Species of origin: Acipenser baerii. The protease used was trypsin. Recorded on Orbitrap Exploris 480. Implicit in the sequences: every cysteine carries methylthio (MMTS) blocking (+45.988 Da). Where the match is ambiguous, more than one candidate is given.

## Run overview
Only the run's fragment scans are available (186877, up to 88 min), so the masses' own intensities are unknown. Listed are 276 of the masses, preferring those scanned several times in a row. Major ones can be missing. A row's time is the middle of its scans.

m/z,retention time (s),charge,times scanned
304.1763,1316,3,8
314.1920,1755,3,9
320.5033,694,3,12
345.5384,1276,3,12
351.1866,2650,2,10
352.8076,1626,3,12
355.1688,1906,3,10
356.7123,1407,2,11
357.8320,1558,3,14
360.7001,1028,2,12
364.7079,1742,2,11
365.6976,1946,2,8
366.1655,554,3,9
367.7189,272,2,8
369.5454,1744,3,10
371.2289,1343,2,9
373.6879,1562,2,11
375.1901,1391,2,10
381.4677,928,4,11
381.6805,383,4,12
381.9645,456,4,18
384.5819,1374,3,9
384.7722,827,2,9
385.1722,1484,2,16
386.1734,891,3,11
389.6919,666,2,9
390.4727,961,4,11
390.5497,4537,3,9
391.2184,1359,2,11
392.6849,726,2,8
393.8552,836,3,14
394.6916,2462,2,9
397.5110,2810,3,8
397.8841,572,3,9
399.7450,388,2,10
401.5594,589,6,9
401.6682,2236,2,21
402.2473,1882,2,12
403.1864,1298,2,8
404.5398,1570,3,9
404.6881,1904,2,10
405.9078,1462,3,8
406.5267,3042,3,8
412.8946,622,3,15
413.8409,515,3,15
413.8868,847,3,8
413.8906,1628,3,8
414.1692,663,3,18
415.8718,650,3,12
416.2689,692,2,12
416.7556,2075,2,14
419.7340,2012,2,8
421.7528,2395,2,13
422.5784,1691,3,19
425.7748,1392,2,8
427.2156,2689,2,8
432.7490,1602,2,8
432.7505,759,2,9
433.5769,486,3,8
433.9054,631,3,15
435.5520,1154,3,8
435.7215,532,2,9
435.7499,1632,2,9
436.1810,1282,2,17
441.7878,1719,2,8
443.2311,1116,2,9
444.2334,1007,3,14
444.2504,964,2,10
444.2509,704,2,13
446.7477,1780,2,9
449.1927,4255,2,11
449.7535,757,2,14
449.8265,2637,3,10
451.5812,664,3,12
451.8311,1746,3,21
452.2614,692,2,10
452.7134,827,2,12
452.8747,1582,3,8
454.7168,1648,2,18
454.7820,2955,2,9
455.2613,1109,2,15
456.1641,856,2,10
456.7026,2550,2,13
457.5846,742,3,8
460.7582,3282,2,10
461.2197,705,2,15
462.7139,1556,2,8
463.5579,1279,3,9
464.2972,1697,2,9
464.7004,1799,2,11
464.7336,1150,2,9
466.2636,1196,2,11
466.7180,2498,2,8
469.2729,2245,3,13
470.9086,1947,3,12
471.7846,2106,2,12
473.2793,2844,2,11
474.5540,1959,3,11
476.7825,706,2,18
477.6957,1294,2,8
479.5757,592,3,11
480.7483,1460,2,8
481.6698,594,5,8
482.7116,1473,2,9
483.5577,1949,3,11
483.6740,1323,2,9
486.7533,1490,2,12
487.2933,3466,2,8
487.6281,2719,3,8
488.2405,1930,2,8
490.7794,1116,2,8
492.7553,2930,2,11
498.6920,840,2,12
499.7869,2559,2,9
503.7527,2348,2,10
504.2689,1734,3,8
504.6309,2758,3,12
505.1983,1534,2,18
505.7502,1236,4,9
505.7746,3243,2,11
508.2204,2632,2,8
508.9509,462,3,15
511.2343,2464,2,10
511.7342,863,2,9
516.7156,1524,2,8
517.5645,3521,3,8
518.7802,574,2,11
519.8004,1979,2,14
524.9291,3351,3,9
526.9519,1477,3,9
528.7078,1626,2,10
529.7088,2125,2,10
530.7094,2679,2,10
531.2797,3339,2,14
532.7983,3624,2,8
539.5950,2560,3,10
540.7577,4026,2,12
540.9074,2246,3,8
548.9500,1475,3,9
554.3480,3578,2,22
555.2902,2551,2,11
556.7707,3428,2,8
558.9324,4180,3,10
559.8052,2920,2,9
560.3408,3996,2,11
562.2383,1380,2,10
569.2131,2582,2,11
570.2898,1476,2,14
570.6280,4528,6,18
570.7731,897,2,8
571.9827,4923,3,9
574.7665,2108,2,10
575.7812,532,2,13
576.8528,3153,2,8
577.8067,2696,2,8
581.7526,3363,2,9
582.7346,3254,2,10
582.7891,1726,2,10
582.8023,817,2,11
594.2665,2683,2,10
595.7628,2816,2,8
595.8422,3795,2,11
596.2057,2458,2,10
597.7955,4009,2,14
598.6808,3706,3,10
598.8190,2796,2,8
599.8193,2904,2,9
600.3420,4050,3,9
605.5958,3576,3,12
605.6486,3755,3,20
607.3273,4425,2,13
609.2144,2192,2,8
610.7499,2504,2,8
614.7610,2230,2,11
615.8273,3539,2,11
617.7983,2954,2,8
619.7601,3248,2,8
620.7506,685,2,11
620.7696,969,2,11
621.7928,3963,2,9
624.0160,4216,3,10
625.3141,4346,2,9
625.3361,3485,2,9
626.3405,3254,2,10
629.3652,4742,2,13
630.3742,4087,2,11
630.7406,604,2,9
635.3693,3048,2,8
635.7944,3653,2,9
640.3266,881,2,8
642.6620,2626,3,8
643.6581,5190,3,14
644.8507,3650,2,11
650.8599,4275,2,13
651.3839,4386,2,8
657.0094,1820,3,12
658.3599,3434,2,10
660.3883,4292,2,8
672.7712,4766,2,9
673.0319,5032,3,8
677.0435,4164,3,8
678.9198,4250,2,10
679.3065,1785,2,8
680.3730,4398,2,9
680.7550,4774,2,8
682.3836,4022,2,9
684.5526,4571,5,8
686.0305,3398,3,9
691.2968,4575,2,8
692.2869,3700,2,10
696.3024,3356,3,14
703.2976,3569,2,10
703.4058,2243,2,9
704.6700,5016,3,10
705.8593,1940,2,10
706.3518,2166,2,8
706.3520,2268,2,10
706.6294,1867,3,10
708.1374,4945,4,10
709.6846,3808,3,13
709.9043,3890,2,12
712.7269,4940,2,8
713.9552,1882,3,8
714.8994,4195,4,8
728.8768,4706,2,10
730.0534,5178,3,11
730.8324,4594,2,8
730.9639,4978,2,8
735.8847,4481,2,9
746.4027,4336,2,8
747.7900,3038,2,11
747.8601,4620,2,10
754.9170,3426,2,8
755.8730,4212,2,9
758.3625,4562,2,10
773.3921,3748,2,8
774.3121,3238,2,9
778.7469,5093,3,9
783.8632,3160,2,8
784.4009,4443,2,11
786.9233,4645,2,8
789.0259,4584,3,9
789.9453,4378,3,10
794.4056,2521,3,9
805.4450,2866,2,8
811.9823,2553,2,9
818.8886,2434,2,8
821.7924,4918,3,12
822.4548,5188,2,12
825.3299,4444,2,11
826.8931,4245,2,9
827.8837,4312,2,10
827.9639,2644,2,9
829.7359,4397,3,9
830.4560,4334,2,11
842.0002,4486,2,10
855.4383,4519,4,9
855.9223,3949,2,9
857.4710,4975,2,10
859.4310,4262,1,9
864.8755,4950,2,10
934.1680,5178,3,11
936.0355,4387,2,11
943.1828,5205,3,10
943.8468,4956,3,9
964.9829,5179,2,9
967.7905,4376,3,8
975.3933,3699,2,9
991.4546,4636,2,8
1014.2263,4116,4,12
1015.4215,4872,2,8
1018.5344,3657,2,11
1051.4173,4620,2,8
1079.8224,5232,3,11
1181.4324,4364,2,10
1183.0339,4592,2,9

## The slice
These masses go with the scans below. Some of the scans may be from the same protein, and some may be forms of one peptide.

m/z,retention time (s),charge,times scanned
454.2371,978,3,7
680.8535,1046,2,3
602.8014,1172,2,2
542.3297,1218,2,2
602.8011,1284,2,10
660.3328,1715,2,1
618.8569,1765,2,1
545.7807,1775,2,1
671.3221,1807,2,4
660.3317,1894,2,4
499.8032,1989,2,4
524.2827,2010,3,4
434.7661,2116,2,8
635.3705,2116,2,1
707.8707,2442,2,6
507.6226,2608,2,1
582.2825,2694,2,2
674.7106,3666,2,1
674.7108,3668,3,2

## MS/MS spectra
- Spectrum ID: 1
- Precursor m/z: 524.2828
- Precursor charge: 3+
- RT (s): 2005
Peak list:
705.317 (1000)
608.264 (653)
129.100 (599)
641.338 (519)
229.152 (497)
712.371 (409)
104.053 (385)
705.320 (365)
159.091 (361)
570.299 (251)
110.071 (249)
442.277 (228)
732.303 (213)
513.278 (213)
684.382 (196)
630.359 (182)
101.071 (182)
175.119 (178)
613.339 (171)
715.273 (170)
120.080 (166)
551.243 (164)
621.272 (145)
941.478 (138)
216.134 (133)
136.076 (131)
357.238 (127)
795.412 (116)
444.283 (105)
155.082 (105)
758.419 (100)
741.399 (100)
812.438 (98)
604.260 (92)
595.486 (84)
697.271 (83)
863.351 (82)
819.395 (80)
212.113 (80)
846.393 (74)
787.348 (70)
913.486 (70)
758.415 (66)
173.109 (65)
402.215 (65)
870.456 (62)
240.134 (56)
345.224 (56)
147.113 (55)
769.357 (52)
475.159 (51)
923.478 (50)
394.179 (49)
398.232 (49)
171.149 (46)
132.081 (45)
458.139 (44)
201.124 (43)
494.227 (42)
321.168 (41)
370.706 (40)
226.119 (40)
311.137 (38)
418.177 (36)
Explained peaks:
101.071 → imm(Q)
159.091 → imm(W)
229.152 → y2
321.168 → b6++
370.706 → y6-H2O++
402.215 → internal-WSK
444.283 → y4
513.278 → b4
570.299 → b5
613.339 → y5-NH3
630.359 → y5
641.338 → b6
684.382 → a7
712.371 → b7
741.399 → y6-NH3
758.419 → y6
795.412 → b8-H2O
913.486 → y8-NH3
923.478 → b9-H2O
941.478 → b9
Leading candidate: RLQDGAATQWSKPL (0.99)

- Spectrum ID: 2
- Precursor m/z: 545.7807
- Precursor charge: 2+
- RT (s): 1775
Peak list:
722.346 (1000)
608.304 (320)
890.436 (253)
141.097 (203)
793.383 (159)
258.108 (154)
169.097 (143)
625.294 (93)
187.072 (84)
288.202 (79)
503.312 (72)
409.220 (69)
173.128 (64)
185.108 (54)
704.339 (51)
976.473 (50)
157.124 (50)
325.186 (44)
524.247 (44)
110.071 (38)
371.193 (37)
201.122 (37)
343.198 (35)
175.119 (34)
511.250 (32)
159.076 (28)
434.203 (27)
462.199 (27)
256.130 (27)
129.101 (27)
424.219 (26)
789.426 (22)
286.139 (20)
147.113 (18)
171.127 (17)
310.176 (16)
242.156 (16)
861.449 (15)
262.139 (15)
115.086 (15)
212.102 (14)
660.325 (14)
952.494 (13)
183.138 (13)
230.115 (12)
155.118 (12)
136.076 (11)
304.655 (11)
Explained peaks:
169.097 → internal-PA
173.128 → a2
175.119 → y1
201.122 → b2
256.130 → internal-SPA
409.220 → y3
524.247 → y4
625.294 → y5
704.339 → y6-H2O
722.346 → y6
793.383 → y7
890.436 → y8
Leading candidate: LSPAPTDSFR (0.99)

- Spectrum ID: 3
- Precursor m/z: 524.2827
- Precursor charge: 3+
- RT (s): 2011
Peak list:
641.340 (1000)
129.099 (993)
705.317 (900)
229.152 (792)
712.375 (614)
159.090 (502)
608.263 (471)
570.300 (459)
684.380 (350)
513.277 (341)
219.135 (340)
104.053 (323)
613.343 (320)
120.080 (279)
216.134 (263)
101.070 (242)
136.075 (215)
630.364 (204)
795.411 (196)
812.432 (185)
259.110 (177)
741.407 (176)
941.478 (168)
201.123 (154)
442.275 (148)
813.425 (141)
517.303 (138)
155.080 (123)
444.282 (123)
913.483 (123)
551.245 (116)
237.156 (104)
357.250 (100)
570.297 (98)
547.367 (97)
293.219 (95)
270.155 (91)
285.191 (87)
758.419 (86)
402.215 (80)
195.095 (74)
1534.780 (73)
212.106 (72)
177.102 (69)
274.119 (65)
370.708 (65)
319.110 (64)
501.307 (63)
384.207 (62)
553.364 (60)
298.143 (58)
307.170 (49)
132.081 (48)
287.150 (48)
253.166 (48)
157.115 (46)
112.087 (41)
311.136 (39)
The same precursor as scan 1 and at about the same time. The peaks in common include that scan's b5, b6, b7, b9, y2, y4, y5 and y6.
Explained peaks:
101.070 → imm(Q)
112.087 → imm(R-NH3)
159.090 → imm(W)
216.134 → internal-SK
229.152 → y2
253.166 → b2-NH3
274.119 → internal-WS
307.170 → y5-NH3++
357.250 → y3
370.708 → y6-H2O++
402.215 → internal-WSK
444.282 → y4
513.277 → b4
570.300 → b5
613.343 → y5-NH3
630.364 → y5
641.340 → b6
684.380 → a7
712.375 → b7
758.419 → y6
795.411 → b8-H2O
813.425 → b8
913.483 → y8-NH3
941.478 → b9
Leading candidate: RLQDGAATQWSKPL (0.99)

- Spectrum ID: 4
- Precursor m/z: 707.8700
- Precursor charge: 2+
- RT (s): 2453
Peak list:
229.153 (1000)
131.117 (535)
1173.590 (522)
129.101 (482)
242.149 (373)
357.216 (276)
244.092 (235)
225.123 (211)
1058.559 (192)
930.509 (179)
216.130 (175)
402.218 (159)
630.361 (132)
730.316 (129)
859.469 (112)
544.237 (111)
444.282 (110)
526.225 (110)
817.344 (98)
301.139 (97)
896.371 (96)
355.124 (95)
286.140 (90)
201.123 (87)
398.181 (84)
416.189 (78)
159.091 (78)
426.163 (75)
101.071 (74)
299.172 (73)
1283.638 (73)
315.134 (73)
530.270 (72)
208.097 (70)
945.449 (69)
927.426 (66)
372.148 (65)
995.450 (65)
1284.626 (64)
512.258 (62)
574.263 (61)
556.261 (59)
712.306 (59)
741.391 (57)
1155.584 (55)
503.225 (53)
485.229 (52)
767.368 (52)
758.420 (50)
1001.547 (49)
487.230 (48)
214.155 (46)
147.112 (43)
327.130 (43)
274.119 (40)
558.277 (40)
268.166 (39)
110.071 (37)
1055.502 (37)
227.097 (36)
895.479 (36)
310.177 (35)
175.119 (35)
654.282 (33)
Against scan 3, this peptide measures about 156.10 Da lighter. The peaks in common include that scan's y2, y4, y5 and y6. Shifted by that mass: scan 3's b6 to 485.229 (b5 here).
Explained peaks:
101.071 → imm(Q)
159.091 → imm(W)
214.155 → a2
225.123 → b2-NH3
229.153 → y2
242.149 → b2
244.092 → internal-QD
274.119 → internal-WS
444.282 → y4
485.229 → b5
487.230 → internal-ATQW
503.225 → internal-TQWS
530.270 → internal-QWSK
630.361 → y5
741.391 → y6-NH3
758.420 → y6
767.368 → b8-H2O
859.469 → y7
930.509 → y8
1001.547 → y9
1058.559 → y10
1155.584 → y11-H2O
1173.590 → y11
1283.638 → b12
1284.626 → y12-NH3
Leading candidate: LQDGAATQWSKPL (0.99)

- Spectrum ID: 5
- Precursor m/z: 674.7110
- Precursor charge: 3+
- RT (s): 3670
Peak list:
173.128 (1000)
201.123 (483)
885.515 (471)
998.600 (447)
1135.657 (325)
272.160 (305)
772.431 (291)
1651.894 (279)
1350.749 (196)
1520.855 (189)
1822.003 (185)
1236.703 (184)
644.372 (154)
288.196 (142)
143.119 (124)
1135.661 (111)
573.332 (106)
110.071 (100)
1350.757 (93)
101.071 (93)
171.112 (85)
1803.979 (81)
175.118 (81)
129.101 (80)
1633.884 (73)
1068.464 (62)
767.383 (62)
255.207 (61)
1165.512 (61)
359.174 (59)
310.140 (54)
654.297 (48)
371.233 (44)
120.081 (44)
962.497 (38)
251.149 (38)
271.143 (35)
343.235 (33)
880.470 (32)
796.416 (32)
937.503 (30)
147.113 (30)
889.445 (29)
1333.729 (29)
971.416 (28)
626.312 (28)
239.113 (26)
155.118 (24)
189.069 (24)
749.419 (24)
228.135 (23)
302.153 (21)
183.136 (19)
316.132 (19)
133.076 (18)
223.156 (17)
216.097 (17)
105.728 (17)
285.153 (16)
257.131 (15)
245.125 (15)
Explained peaks:
101.071 → imm(Q)
110.071 → imm(H)
143.119 → internal-VA-CO
171.112 → internal-VA
173.128 → a2
175.118 → y1
189.069 → internal-MG
201.123 → b2
216.097 → internal-NT
223.156 → internal-HL-CO
228.135 → internal-IN
239.113 → internal-TH
251.149 → internal-HL
272.160 → b3
302.153 → internal-AVM
343.235 → a4
359.174 → internal-AVMG
371.233 → b4
573.332 → y5
644.372 → y6
772.431 → y7
885.515 → y8
998.600 → y9
1135.657 → y10
1236.703 → y11
1333.729 → y12-NH3
1350.749 → y12
1520.855 → y14
1633.884 → y15-H2O
1651.894 → y15
1803.979 → y17-H2O
1822.003 → y17
Leading candidate: TVAVMGINTHLIQAGVELR (0.99)

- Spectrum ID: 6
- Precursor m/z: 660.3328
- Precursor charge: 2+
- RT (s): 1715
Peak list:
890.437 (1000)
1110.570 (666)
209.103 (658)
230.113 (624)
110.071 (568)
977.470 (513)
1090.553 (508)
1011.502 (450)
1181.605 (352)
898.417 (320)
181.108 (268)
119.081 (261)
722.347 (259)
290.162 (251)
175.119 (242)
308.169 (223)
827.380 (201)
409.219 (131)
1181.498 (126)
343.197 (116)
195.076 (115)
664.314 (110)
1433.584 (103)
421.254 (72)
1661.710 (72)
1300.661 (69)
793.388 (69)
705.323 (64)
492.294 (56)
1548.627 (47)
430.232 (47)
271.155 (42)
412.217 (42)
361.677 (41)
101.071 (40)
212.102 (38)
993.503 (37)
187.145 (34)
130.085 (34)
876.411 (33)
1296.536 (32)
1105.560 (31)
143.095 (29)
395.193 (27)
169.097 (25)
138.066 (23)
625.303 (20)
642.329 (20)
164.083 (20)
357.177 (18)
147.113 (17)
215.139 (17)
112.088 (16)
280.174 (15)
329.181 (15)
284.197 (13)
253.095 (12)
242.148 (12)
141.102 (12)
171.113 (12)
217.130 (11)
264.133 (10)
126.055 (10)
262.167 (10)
Against scan 2, the neutral mass is about 229.10 Da heavier. Shared peaks include that scan's y1, y3, y6, y7 and y8. Shifted by that mass: scan 2's b2 to 430.232 (b4 here).
Explained peaks:
101.071 → imm(Q)
112.088 → imm(R-NH3)
175.119 → y1
212.102 → b2-H2O
230.113 → b2
329.181 → internal-QLS
343.197 → b3
361.677 → y6++
409.219 → y3
412.217 → b4-H2O
430.232 → b4
705.323 → y6-NH3
722.347 → y6
793.388 → y7
890.437 → y8
977.470 → y9
1090.553 → y10
Leading candidate: TQLSPAPTDSFR (0.99)

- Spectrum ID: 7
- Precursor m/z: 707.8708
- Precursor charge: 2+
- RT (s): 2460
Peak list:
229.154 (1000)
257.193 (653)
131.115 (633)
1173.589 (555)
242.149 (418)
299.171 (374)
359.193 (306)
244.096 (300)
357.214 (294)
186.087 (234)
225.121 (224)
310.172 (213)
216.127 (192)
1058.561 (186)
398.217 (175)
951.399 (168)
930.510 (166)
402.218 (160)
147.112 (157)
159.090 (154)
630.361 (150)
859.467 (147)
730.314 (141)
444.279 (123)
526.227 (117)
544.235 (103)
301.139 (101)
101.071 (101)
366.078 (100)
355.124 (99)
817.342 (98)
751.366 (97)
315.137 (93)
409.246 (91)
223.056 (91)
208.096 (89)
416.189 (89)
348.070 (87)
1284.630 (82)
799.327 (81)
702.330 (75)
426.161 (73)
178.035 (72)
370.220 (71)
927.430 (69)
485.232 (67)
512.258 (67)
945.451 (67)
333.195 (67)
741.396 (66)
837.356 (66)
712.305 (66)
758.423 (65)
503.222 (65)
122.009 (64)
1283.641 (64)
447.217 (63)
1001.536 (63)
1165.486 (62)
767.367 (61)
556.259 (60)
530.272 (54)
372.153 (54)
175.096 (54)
Same precursor as scan 4 and at about the same time. Recurring here: scan 4's y4, y5, y6, y7, y8, y9, y10 and y11.
Explained peaks:
101.071 → imm(Q)
159.090 → imm(W)
225.121 → b2-NH3
229.154 → y2
242.149 → b2
372.153 → internal-QDGA
416.189 → internal-TQW
444.279 → y4
485.232 → b5
503.222 → internal-TQWS
530.272 → internal-QWSK
630.361 → y5
741.396 → y6-NH3
758.423 → y6
767.367 → b8-H2O
859.467 → y7
930.510 → y8
1001.536 → y9
1058.561 → y10
1173.589 → y11
1283.641 → b12
1284.630 → y12-NH3
Leading candidate: LQDGAATQWSKPL (0.99)

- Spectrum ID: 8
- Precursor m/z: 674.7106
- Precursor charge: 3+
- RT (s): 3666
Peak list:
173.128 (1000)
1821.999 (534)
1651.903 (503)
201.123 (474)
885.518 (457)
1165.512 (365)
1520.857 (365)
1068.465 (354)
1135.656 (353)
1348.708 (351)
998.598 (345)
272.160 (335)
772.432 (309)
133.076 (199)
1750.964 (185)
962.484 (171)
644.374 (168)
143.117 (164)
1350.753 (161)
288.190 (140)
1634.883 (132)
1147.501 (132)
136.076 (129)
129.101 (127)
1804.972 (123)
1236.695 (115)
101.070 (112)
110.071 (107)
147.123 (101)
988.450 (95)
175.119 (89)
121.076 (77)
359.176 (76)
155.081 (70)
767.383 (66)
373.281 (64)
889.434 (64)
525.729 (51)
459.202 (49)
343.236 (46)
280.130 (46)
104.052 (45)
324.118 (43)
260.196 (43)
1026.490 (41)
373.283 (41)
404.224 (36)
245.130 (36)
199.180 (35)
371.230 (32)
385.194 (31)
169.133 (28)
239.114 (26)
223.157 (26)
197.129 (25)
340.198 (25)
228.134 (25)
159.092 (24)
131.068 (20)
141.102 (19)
The same precursor as scan 5 and at about the same time. The peaks in common include scan 5's y8, y9, y10, y11, y12, y14, y15 and y17.
Explained peaks:
101.070 → imm(Q)
104.052 → imm(M)
110.071 → imm(H)
173.128 → a2
175.119 → y1
201.123 → b2
228.134 → internal-IN
239.114 → internal-TH
272.160 → b3
343.236 → a4
359.176 → internal-AVMG
371.230 → b4
644.374 → y6
772.432 → y7
885.518 → y8
998.598 → y9
1135.656 → y10
1236.695 → y11
1350.753 → y12
1520.857 → y14
1634.883 → y15-NH3
1651.903 → y15
1750.964 → y16
1804.972 → y17-NH3
1821.999 → y17
Leading candidate: TVAVMGINTHLIQAGVELR (0.99)

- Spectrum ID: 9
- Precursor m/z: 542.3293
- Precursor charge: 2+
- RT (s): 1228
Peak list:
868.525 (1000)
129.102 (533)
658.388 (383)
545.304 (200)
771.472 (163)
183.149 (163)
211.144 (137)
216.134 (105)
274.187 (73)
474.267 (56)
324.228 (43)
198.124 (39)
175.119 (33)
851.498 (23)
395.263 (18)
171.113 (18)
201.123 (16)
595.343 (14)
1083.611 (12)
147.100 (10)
Explained peaks:
175.119 → y1
183.149 → internal-PL-CO
198.124 → b2-H2O
211.144 → internal-PL
216.134 → b2
274.187 → y2
324.228 → internal-PLL
395.263 → internal-PLLA
474.267 → y4
545.304 → y5
595.343 → internal-PLLAAE
658.388 → y6
771.472 → y7
851.498 → y8-NH3
868.525 → y8
Leading candidate: SKPLLAAEVR (0.99)

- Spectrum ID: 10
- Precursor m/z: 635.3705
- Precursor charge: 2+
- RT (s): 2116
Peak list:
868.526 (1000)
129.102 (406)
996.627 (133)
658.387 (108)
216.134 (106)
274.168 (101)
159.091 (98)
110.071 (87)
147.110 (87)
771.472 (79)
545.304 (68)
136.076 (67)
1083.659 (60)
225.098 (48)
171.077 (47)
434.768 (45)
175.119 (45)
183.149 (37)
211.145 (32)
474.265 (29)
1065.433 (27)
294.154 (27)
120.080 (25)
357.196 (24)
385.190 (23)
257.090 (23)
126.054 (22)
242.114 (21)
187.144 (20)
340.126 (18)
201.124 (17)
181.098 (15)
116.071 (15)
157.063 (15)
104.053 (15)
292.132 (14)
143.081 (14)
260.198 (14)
Compared with scan 9, this peptide measures about 186.08 Da heavier. Recurring here: that scan's y1, y4, y5, y6, y7 and y8.
Explained peaks:
143.081 → internal-AA
159.091 → imm(W)
175.119 → y1
183.149 → internal-PL-CO
211.145 → internal-PL
216.134 → internal-SK
385.190 → b3-NH3
434.768 → y8++
474.265 → y4
545.304 → y5
658.387 → y6
771.472 → y7
868.526 → y8
996.627 → y9
1083.659 → y10
Leading candidate: WSKPLLAAEVR (0.99)

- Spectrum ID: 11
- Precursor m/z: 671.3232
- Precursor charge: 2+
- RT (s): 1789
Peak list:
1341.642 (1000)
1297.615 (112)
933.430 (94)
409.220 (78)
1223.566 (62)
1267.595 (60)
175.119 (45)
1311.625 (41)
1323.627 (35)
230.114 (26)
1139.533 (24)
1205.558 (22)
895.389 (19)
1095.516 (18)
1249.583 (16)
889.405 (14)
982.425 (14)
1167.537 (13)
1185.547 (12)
Explained peaks:
175.119 → y1
230.114 → b2
409.220 → y3
895.389 → y8-NH3
933.430 → b9
982.425 → y9-NH3
1095.516 → y10-NH3
1139.533 → a11
1167.537 → b11
1223.566 → y11-NH3
1341.642 → p
Leading candidate: TQLSPAPTDSFR plus a sodium ion in place of a proton (+21.982 Da), site not determined (0.35)

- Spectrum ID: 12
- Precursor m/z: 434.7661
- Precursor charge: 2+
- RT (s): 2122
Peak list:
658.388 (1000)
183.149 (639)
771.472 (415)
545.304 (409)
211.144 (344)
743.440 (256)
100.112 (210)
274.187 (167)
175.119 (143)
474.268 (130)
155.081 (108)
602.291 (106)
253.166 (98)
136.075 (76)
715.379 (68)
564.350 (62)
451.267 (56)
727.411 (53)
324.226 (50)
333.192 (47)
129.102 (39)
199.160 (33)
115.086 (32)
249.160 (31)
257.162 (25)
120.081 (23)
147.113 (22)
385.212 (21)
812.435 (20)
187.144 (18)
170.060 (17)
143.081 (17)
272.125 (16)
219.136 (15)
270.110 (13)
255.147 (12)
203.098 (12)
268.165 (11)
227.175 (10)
Against scan 9, this peptide measures about 215.13 Da lighter. Shared peaks include scan 9's y1, y2, y4, y5, y6 and y7.
Explained peaks:
115.086 → internal-AA-CO
143.081 → internal-AA
175.119 → y1
183.149 → a2
211.144 → b2
227.175 → internal-LL
257.162 → y2-NH3
272.125 → internal-AAE
274.187 → y2
324.226 → b3
474.268 → y4
545.304 → y5
658.388 → y6
771.472 → y7
Leading candidate: PLLAAEVR (0.99)

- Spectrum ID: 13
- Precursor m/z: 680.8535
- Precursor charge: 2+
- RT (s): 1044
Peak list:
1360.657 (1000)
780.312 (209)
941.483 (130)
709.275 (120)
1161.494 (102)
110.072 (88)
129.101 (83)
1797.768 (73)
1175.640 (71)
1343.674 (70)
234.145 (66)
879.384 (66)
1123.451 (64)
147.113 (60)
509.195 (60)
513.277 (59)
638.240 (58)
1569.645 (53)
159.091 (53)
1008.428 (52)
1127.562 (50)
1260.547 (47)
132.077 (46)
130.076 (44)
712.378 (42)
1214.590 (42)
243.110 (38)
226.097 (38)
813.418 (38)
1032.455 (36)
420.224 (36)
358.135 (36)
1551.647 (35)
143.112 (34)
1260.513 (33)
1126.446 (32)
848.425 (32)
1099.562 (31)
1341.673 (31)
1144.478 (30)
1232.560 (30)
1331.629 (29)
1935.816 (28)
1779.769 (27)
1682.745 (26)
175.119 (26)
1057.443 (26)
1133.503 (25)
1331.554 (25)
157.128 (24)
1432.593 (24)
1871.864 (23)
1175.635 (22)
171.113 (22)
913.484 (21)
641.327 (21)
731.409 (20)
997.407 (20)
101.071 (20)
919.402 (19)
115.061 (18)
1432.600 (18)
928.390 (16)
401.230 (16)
Compared with scan 3, this peptide measures about 210.13 Da lighter. The peaks in common include scan 3's b4, b7, b8 and b9. Moved by the same mass: that scan's y3 to 147.113 (y1 here), y4 to 234.145 (y2 here), y5 to 420.224 (y3 here).
Explained peaks:
101.071 → imm(Q)
129.101 → y1-H2O
147.113 → y1
159.091 → imm(W)
234.145 → y2
420.224 → y3
513.277 → b4
712.378 → b7
813.418 → b8
848.425 → y8
913.484 → a9
941.483 → b9
1099.562 → a10
1127.562 → b10
1214.590 → b11
Leading candidate: RLQDGAATQWSK (0.99)

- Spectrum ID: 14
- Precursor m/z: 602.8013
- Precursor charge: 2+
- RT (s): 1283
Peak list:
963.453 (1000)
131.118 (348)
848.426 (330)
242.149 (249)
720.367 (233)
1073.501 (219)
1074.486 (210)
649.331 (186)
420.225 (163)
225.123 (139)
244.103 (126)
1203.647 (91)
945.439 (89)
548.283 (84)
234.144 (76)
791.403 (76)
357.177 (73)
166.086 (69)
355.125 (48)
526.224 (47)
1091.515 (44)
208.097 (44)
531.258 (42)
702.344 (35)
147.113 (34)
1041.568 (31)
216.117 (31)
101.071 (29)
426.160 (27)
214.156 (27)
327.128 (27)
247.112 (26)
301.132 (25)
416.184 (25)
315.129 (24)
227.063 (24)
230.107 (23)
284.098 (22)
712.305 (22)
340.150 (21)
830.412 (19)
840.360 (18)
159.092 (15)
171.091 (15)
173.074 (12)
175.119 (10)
Against scan 13, this peptide measures about 156.10 Da lighter. The peaks in common include scan 13's y1, y2, y3 and y8. Moved by the same mass: scan 13's b4 to 357.177 (b3 here).
Explained peaks:
101.071 → imm(Q)
147.113 → y1
159.092 → imm(W)
214.156 → a2
225.123 → b2-NH3
234.144 → y2
242.149 → b2
315.129 → internal-DGAA
340.150 → b3-NH3
357.177 → b3
420.225 → y3
531.258 → y4-NH3
548.283 → y4
649.331 → y5
720.367 → y6
791.403 → y7
830.412 → y8-H2O
848.426 → y8
945.439 → y9-H2O
963.453 → y9
1073.501 → y10-H2O
1074.486 → y10-NH3
1091.515 → y10
Leading candidate: LQDGAATQWSK (0.99)

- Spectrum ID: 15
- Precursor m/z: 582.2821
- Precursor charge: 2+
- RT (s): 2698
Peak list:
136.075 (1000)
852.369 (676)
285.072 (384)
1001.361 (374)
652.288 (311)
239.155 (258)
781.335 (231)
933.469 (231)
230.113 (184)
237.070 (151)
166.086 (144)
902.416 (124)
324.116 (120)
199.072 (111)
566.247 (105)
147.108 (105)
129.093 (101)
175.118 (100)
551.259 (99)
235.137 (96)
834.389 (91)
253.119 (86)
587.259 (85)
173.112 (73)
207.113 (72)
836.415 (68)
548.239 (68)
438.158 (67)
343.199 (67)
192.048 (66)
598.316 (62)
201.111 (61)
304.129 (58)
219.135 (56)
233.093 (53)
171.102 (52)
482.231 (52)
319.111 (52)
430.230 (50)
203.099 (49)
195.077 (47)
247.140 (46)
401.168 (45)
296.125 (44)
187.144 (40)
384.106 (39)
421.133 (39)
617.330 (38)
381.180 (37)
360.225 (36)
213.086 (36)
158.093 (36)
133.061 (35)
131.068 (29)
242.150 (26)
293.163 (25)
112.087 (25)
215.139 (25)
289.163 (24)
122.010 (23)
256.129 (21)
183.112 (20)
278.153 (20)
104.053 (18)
Compared with scan 6, this peptide measures about 156.10 Da lighter. Shared peaks include that scan's b2, b3 and b4. Shifted by that mass: scan 6's y3 to 253.119 (y2 here), y6 to 566.247 (y5 here).
Explained peaks:
166.086 → y1
213.086 → b2-NH3
230.113 → b2
253.119 → y2
343.199 → b3
430.230 → b4
548.239 → y5-H2O
566.247 → y5
598.316 → b6
Leading candidate: TQLSPAPTDSF (0.90)

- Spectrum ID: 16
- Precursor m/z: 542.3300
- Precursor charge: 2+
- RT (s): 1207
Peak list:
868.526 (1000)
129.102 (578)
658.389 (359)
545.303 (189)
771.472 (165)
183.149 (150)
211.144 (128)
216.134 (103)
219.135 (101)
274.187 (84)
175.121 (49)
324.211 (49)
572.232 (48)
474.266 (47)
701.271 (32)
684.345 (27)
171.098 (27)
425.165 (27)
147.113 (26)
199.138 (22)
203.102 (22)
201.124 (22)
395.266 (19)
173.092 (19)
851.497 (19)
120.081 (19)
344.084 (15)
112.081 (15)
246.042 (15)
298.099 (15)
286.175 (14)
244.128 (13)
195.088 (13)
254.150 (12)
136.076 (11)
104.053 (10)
Same precursor as scan 9 and at about the same time. The peaks in common include scan 9's b2, y1, y2, y4, y5, y6, y7 and y8.
Explained peaks:
175.121 → y1
183.149 → internal-PL-CO
211.144 → internal-PL
216.134 → b2
274.187 → y2
395.266 → internal-PLLA
474.266 → y4
545.303 → y5
658.389 → y6
771.472 → y7
851.497 → y8-NH3
868.526 → y8
Leading candidate: SKPLLAAEVR (0.99)

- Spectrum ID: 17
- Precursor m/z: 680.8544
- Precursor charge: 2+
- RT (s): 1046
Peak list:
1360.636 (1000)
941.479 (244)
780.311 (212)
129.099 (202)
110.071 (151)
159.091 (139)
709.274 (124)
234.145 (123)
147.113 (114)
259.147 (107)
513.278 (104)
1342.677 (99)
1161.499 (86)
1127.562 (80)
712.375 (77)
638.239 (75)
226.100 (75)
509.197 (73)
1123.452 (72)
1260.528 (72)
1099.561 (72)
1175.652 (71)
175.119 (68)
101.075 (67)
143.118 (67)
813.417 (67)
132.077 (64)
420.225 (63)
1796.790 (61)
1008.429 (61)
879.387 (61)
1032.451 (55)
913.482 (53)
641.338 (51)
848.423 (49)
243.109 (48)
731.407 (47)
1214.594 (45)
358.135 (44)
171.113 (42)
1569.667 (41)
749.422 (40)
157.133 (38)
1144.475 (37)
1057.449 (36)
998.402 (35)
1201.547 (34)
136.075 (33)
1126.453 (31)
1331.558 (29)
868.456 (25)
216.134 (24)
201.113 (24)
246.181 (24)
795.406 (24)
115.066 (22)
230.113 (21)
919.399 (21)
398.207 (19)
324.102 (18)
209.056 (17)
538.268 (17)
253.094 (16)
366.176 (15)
The same precursor as scan 13 and at about the same time. Recurring here: scan 13's b8, b9, b10, b11, y1, y2, y3 and y8.
Explained peaks:
147.113 → y1
159.091 → imm(W)
216.134 → y2-H2O
234.145 → y2
398.207 → b8-H2O++
420.225 → y3
513.278 → b4
641.338 → b6
712.375 → b7
795.406 → b8-H2O
813.417 → b8
848.423 → y8
913.482 → a9
941.479 → b9
1099.561 → a10
1127.562 → b10
1214.594 → b11
Leading candidate: RLQDGAATQWSK (0.99)

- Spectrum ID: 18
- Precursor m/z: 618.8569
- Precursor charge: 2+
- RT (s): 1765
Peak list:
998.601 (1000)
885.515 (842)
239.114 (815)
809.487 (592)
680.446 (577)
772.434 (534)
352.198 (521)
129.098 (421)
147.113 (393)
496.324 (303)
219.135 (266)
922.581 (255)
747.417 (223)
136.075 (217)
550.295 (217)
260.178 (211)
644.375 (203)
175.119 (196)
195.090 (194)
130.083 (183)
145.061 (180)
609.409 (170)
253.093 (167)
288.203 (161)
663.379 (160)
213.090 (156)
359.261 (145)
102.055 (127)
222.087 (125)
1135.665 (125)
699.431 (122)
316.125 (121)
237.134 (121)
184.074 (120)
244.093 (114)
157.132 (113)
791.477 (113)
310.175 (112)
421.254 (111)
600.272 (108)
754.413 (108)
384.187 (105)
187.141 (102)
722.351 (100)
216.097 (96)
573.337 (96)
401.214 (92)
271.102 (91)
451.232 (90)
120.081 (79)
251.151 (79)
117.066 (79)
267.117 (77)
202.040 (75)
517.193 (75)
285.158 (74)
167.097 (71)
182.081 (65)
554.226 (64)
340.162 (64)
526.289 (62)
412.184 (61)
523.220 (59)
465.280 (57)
Compared with scan 8, this peptide measures about 785.41 Da lighter. The peaks in common include scan 8's y1, y6, y7, y8, y9 and y10.
Explained peaks:
102.055 → imm(E)
175.119 → y1
239.114 → b2
288.203 → y2
352.198 → b3
465.280 → b4
573.337 → y5
644.375 → y6
754.413 → y7-H2O
772.434 → y7
885.515 → y8
998.601 → y9
1135.665 → y10
Leading candidate: THLIQAGVELR (0.99)

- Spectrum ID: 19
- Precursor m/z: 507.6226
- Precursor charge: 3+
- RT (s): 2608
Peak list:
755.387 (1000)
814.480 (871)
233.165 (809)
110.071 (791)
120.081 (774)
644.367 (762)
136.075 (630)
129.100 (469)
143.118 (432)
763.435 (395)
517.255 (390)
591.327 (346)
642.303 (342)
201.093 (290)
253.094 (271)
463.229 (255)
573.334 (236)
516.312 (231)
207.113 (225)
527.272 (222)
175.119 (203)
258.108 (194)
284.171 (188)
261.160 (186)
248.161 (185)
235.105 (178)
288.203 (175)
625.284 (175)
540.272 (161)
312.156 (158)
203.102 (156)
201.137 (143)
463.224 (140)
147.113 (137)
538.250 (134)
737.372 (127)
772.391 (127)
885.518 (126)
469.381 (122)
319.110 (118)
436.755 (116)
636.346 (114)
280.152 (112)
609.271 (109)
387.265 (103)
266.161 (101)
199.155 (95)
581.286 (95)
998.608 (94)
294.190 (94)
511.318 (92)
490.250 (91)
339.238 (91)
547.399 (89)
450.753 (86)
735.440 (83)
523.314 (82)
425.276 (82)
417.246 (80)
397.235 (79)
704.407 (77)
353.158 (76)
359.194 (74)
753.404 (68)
Compared with scan 18, this peptide measures about 284.15 Da heavier. The peaks in common include scan 18's y1, y2, y5, y6, y8 and y9. Shifted by that mass: that scan's b3 to 636.346 (b6 here).
Explained peaks:
110.071 → imm(H)
143.118 → a2
175.119 → y1
288.203 → y2
353.158 → internal-NTH
417.246 → y3
516.312 → y4
573.334 → y5
636.346 → b6
644.367 → y6
885.518 → y8
998.608 → y9
Leading candidate: GINTHLIQAGVELR (0.99)

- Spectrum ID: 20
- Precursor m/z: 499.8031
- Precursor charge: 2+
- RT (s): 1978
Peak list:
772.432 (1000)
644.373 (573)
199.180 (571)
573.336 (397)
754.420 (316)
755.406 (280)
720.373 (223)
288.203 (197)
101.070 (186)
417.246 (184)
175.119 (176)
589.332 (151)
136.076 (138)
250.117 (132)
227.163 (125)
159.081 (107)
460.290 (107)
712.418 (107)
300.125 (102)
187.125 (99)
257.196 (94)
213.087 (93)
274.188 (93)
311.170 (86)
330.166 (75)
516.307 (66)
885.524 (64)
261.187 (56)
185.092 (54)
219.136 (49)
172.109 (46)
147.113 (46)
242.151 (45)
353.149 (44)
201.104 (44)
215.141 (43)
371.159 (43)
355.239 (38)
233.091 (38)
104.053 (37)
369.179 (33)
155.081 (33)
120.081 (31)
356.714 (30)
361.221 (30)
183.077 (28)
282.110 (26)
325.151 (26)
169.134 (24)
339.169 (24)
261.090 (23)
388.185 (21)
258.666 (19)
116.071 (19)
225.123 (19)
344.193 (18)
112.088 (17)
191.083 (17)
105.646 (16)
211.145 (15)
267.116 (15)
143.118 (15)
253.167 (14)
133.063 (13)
Relative to scan 18, the neutral mass is about 238.11 Da lighter. Recurring here: that scan's y1, y2, y5, y6, y7 and y8.
Explained peaks:
101.070 → imm(Q)
112.088 → imm(R-NH3)
175.119 → y1
199.180 → a2
242.151 → internal-IQ
288.203 → y2
417.246 → y3
573.336 → y5
644.373 → y6
754.420 → y7-H2O
755.406 → y7-NH3
772.432 → y7
885.524 → y8
Leading candidate: LIQAGVELR (0.99)

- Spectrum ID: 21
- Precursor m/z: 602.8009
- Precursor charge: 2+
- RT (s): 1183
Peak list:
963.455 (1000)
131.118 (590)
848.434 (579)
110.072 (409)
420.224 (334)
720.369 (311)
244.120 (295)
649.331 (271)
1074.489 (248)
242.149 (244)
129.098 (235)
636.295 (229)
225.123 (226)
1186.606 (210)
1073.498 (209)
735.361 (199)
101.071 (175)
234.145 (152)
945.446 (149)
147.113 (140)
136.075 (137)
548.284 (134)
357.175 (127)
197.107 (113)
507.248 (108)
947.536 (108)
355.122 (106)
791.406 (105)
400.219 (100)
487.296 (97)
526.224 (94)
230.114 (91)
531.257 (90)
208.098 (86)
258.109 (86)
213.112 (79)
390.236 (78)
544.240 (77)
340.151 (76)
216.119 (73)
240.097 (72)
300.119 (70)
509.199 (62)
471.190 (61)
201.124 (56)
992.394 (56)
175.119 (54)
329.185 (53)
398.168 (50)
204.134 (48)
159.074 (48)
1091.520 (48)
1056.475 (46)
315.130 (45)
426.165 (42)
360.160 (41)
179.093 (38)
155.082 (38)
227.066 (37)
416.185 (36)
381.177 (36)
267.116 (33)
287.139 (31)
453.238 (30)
The same precursor as scan 14, but 2 min earlier. Recurring here: that scan's y3, y4, y5, y6, y7, y8, y9 and y10.
Explained peaks:
101.071 → imm(Q)
147.113 → y1
225.123 → b2-NH3
230.114 → internal-TQ
234.145 → y2
242.149 → b2
315.130 → internal-DGAA
329.185 → a3
340.151 → b3-NH3
357.175 → b3
420.224 → y3
531.257 → y4-NH3
548.284 → y4
649.331 → y5
720.369 → y6
791.406 → y7
848.434 → y8
945.446 → y9-H2O
963.455 → y9
1073.498 → y10-H2O
1074.489 → y10-NH3
1091.520 → y10
Leading candidate: LQDGAATQWSK (0.99)

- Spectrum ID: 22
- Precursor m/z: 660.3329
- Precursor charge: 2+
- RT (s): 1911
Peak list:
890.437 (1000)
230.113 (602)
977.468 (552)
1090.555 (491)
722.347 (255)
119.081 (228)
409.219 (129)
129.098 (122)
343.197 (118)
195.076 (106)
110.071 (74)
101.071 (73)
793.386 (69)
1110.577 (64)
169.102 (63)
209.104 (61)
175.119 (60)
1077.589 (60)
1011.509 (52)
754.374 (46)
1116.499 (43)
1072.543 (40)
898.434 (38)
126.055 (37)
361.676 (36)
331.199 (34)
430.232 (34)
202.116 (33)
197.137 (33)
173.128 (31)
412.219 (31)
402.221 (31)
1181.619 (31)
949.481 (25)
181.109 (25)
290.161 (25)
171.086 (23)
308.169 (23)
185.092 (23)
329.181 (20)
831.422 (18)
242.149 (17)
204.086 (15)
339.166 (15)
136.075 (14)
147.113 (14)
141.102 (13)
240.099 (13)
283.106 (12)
The same precursor as scan 6, but 3 min later. Shared peaks include scan 6's y1, y3, y6, y6++, y7, y8, y9 and y10.
Explained peaks:
101.071 → imm(Q)
175.119 → y1
185.092 → internal-SP
202.116 → a2
230.113 → b2
242.149 → internal-QL
329.181 → internal-QLS
343.197 → b3
361.676 → y6++
409.219 → y3
412.219 → b4-H2O
430.232 → b4
722.347 → y6
793.386 → y7
890.437 → y8
977.468 → y9
1072.543 → y10-H2O
1090.555 → y10
Leading candidate: TQLSPAPTDSFR (0.99)

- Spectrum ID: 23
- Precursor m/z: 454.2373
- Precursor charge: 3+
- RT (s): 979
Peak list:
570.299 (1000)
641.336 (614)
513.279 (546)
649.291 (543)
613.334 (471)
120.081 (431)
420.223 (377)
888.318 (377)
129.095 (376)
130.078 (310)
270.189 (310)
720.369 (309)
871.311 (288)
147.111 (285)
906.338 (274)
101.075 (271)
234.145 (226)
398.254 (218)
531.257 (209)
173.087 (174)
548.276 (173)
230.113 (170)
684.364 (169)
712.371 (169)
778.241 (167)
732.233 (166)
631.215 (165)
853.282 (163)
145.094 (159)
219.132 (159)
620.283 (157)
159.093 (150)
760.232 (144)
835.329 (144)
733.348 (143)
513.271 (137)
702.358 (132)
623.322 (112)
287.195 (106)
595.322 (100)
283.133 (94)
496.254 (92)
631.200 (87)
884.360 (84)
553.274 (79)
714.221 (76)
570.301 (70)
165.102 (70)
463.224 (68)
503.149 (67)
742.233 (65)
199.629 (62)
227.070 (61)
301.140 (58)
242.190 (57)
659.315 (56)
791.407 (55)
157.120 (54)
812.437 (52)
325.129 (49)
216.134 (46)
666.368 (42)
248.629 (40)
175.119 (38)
The same neutral mass as scan 13, at another charge. Shared peaks include scan 13's b4, b7, y1, y2 and y3.
Explained peaks:
147.111 → y1
159.093 → imm(W)
199.629 → b3++
216.134 → y2-H2O
230.113 → internal-TQ
234.145 → y2
248.629 → b4-NH3++
270.189 → b2
398.254 → b3
420.223 → y3
496.254 → b4-NH3
513.279 → b4
531.257 → y4-NH3
548.276 → y4
553.274 → b5-NH3
570.299 → b5
623.322 → b6-H2O
641.336 → b6
702.358 → y6-H2O
712.371 → b7
720.369 → y6
791.407 → y7
Leading candidate: RLQDGAATQWSK (0.99)

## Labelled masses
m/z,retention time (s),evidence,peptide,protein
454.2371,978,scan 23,RLQDGAATQWSK,Vitellogenin-like (A0AAD8G1Q3)
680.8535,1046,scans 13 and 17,RLQDGAATQWSK,Vitellogenin-like (A0AAD8G1Q3)
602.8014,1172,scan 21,LQDGAATQWSK,Vitellogenin-like (A0AAD8G1Q3)
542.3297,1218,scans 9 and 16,SKPLLAAEVR,Vitellogenin-like (A0AAD8G1Q3)
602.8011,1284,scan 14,LQDGAATQWSK,Vitellogenin-like (A0AAD8G1Q3)
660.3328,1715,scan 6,TQLSPAPTDSFR,Vitellogenin-like (A0AAD8G1Q3)
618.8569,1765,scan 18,THLIQAGVELR,Vitellogenin-like (A0AAD8G1Q3)
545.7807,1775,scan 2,LSPAPTDSFR,Vitellogenin-like (A0AAD8G1Q3)
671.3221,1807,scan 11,TQLSPAPTDSFR with a sodium ion in place of a proton (+21.982 Da); the site is not settled (only a guess),"Vitellogenin-like (A0AAD8G1Q3), if the peptide is right"
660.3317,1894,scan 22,TQLSPAPTDSFR,Vitellogenin-like (A0AAD8G1Q3)
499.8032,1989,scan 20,LIQAGVELR,Vitellogenin-like (A0AAD8G1Q3)
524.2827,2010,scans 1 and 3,RLQDGAATQWSKPL,Vitellogenin-like (A0AAD8G1Q3)
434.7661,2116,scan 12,PLLAAEVR,Vitellogenin-like (A0AAD8G1Q3)
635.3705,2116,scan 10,WSKPLLAAEVR,Vitellogenin-like (A0AAD8G1Q3)
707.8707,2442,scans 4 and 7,LQDGAATQWSKPL,Vitellogenin-like (A0AAD8G1Q3)
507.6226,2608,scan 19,GINTHLIQAGVELR,Vitellogenin-like (A0AAD8G1Q3)
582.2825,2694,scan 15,TQLSPAPTDSF,Vitellogenin-like (A0AAD8G1Q3)
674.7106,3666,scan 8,TVAVMGINTHLIQAGVELR,Vitellogenin-like (A0AAD8G1Q3)
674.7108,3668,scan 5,TVAVMGINTHLIQAGVELR,Vitellogenin-like (A0AAD8G1Q3)

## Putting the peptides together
- Scans 1, 2, 3, 4, 5, 6, 7, 8, 9, 10, 12, 13, 14, 15, 16, 17, 18, 19, 20, 21, 22 and 23: 14 peptides of Vitellogenin-like (AOXY_G13922, A0AAD8G1Q3, Acipenser oxyrinchus). These scans cover residues 769-788, 817-828 and 851-869 of its 1749 residues. Scan 11 may belong here too.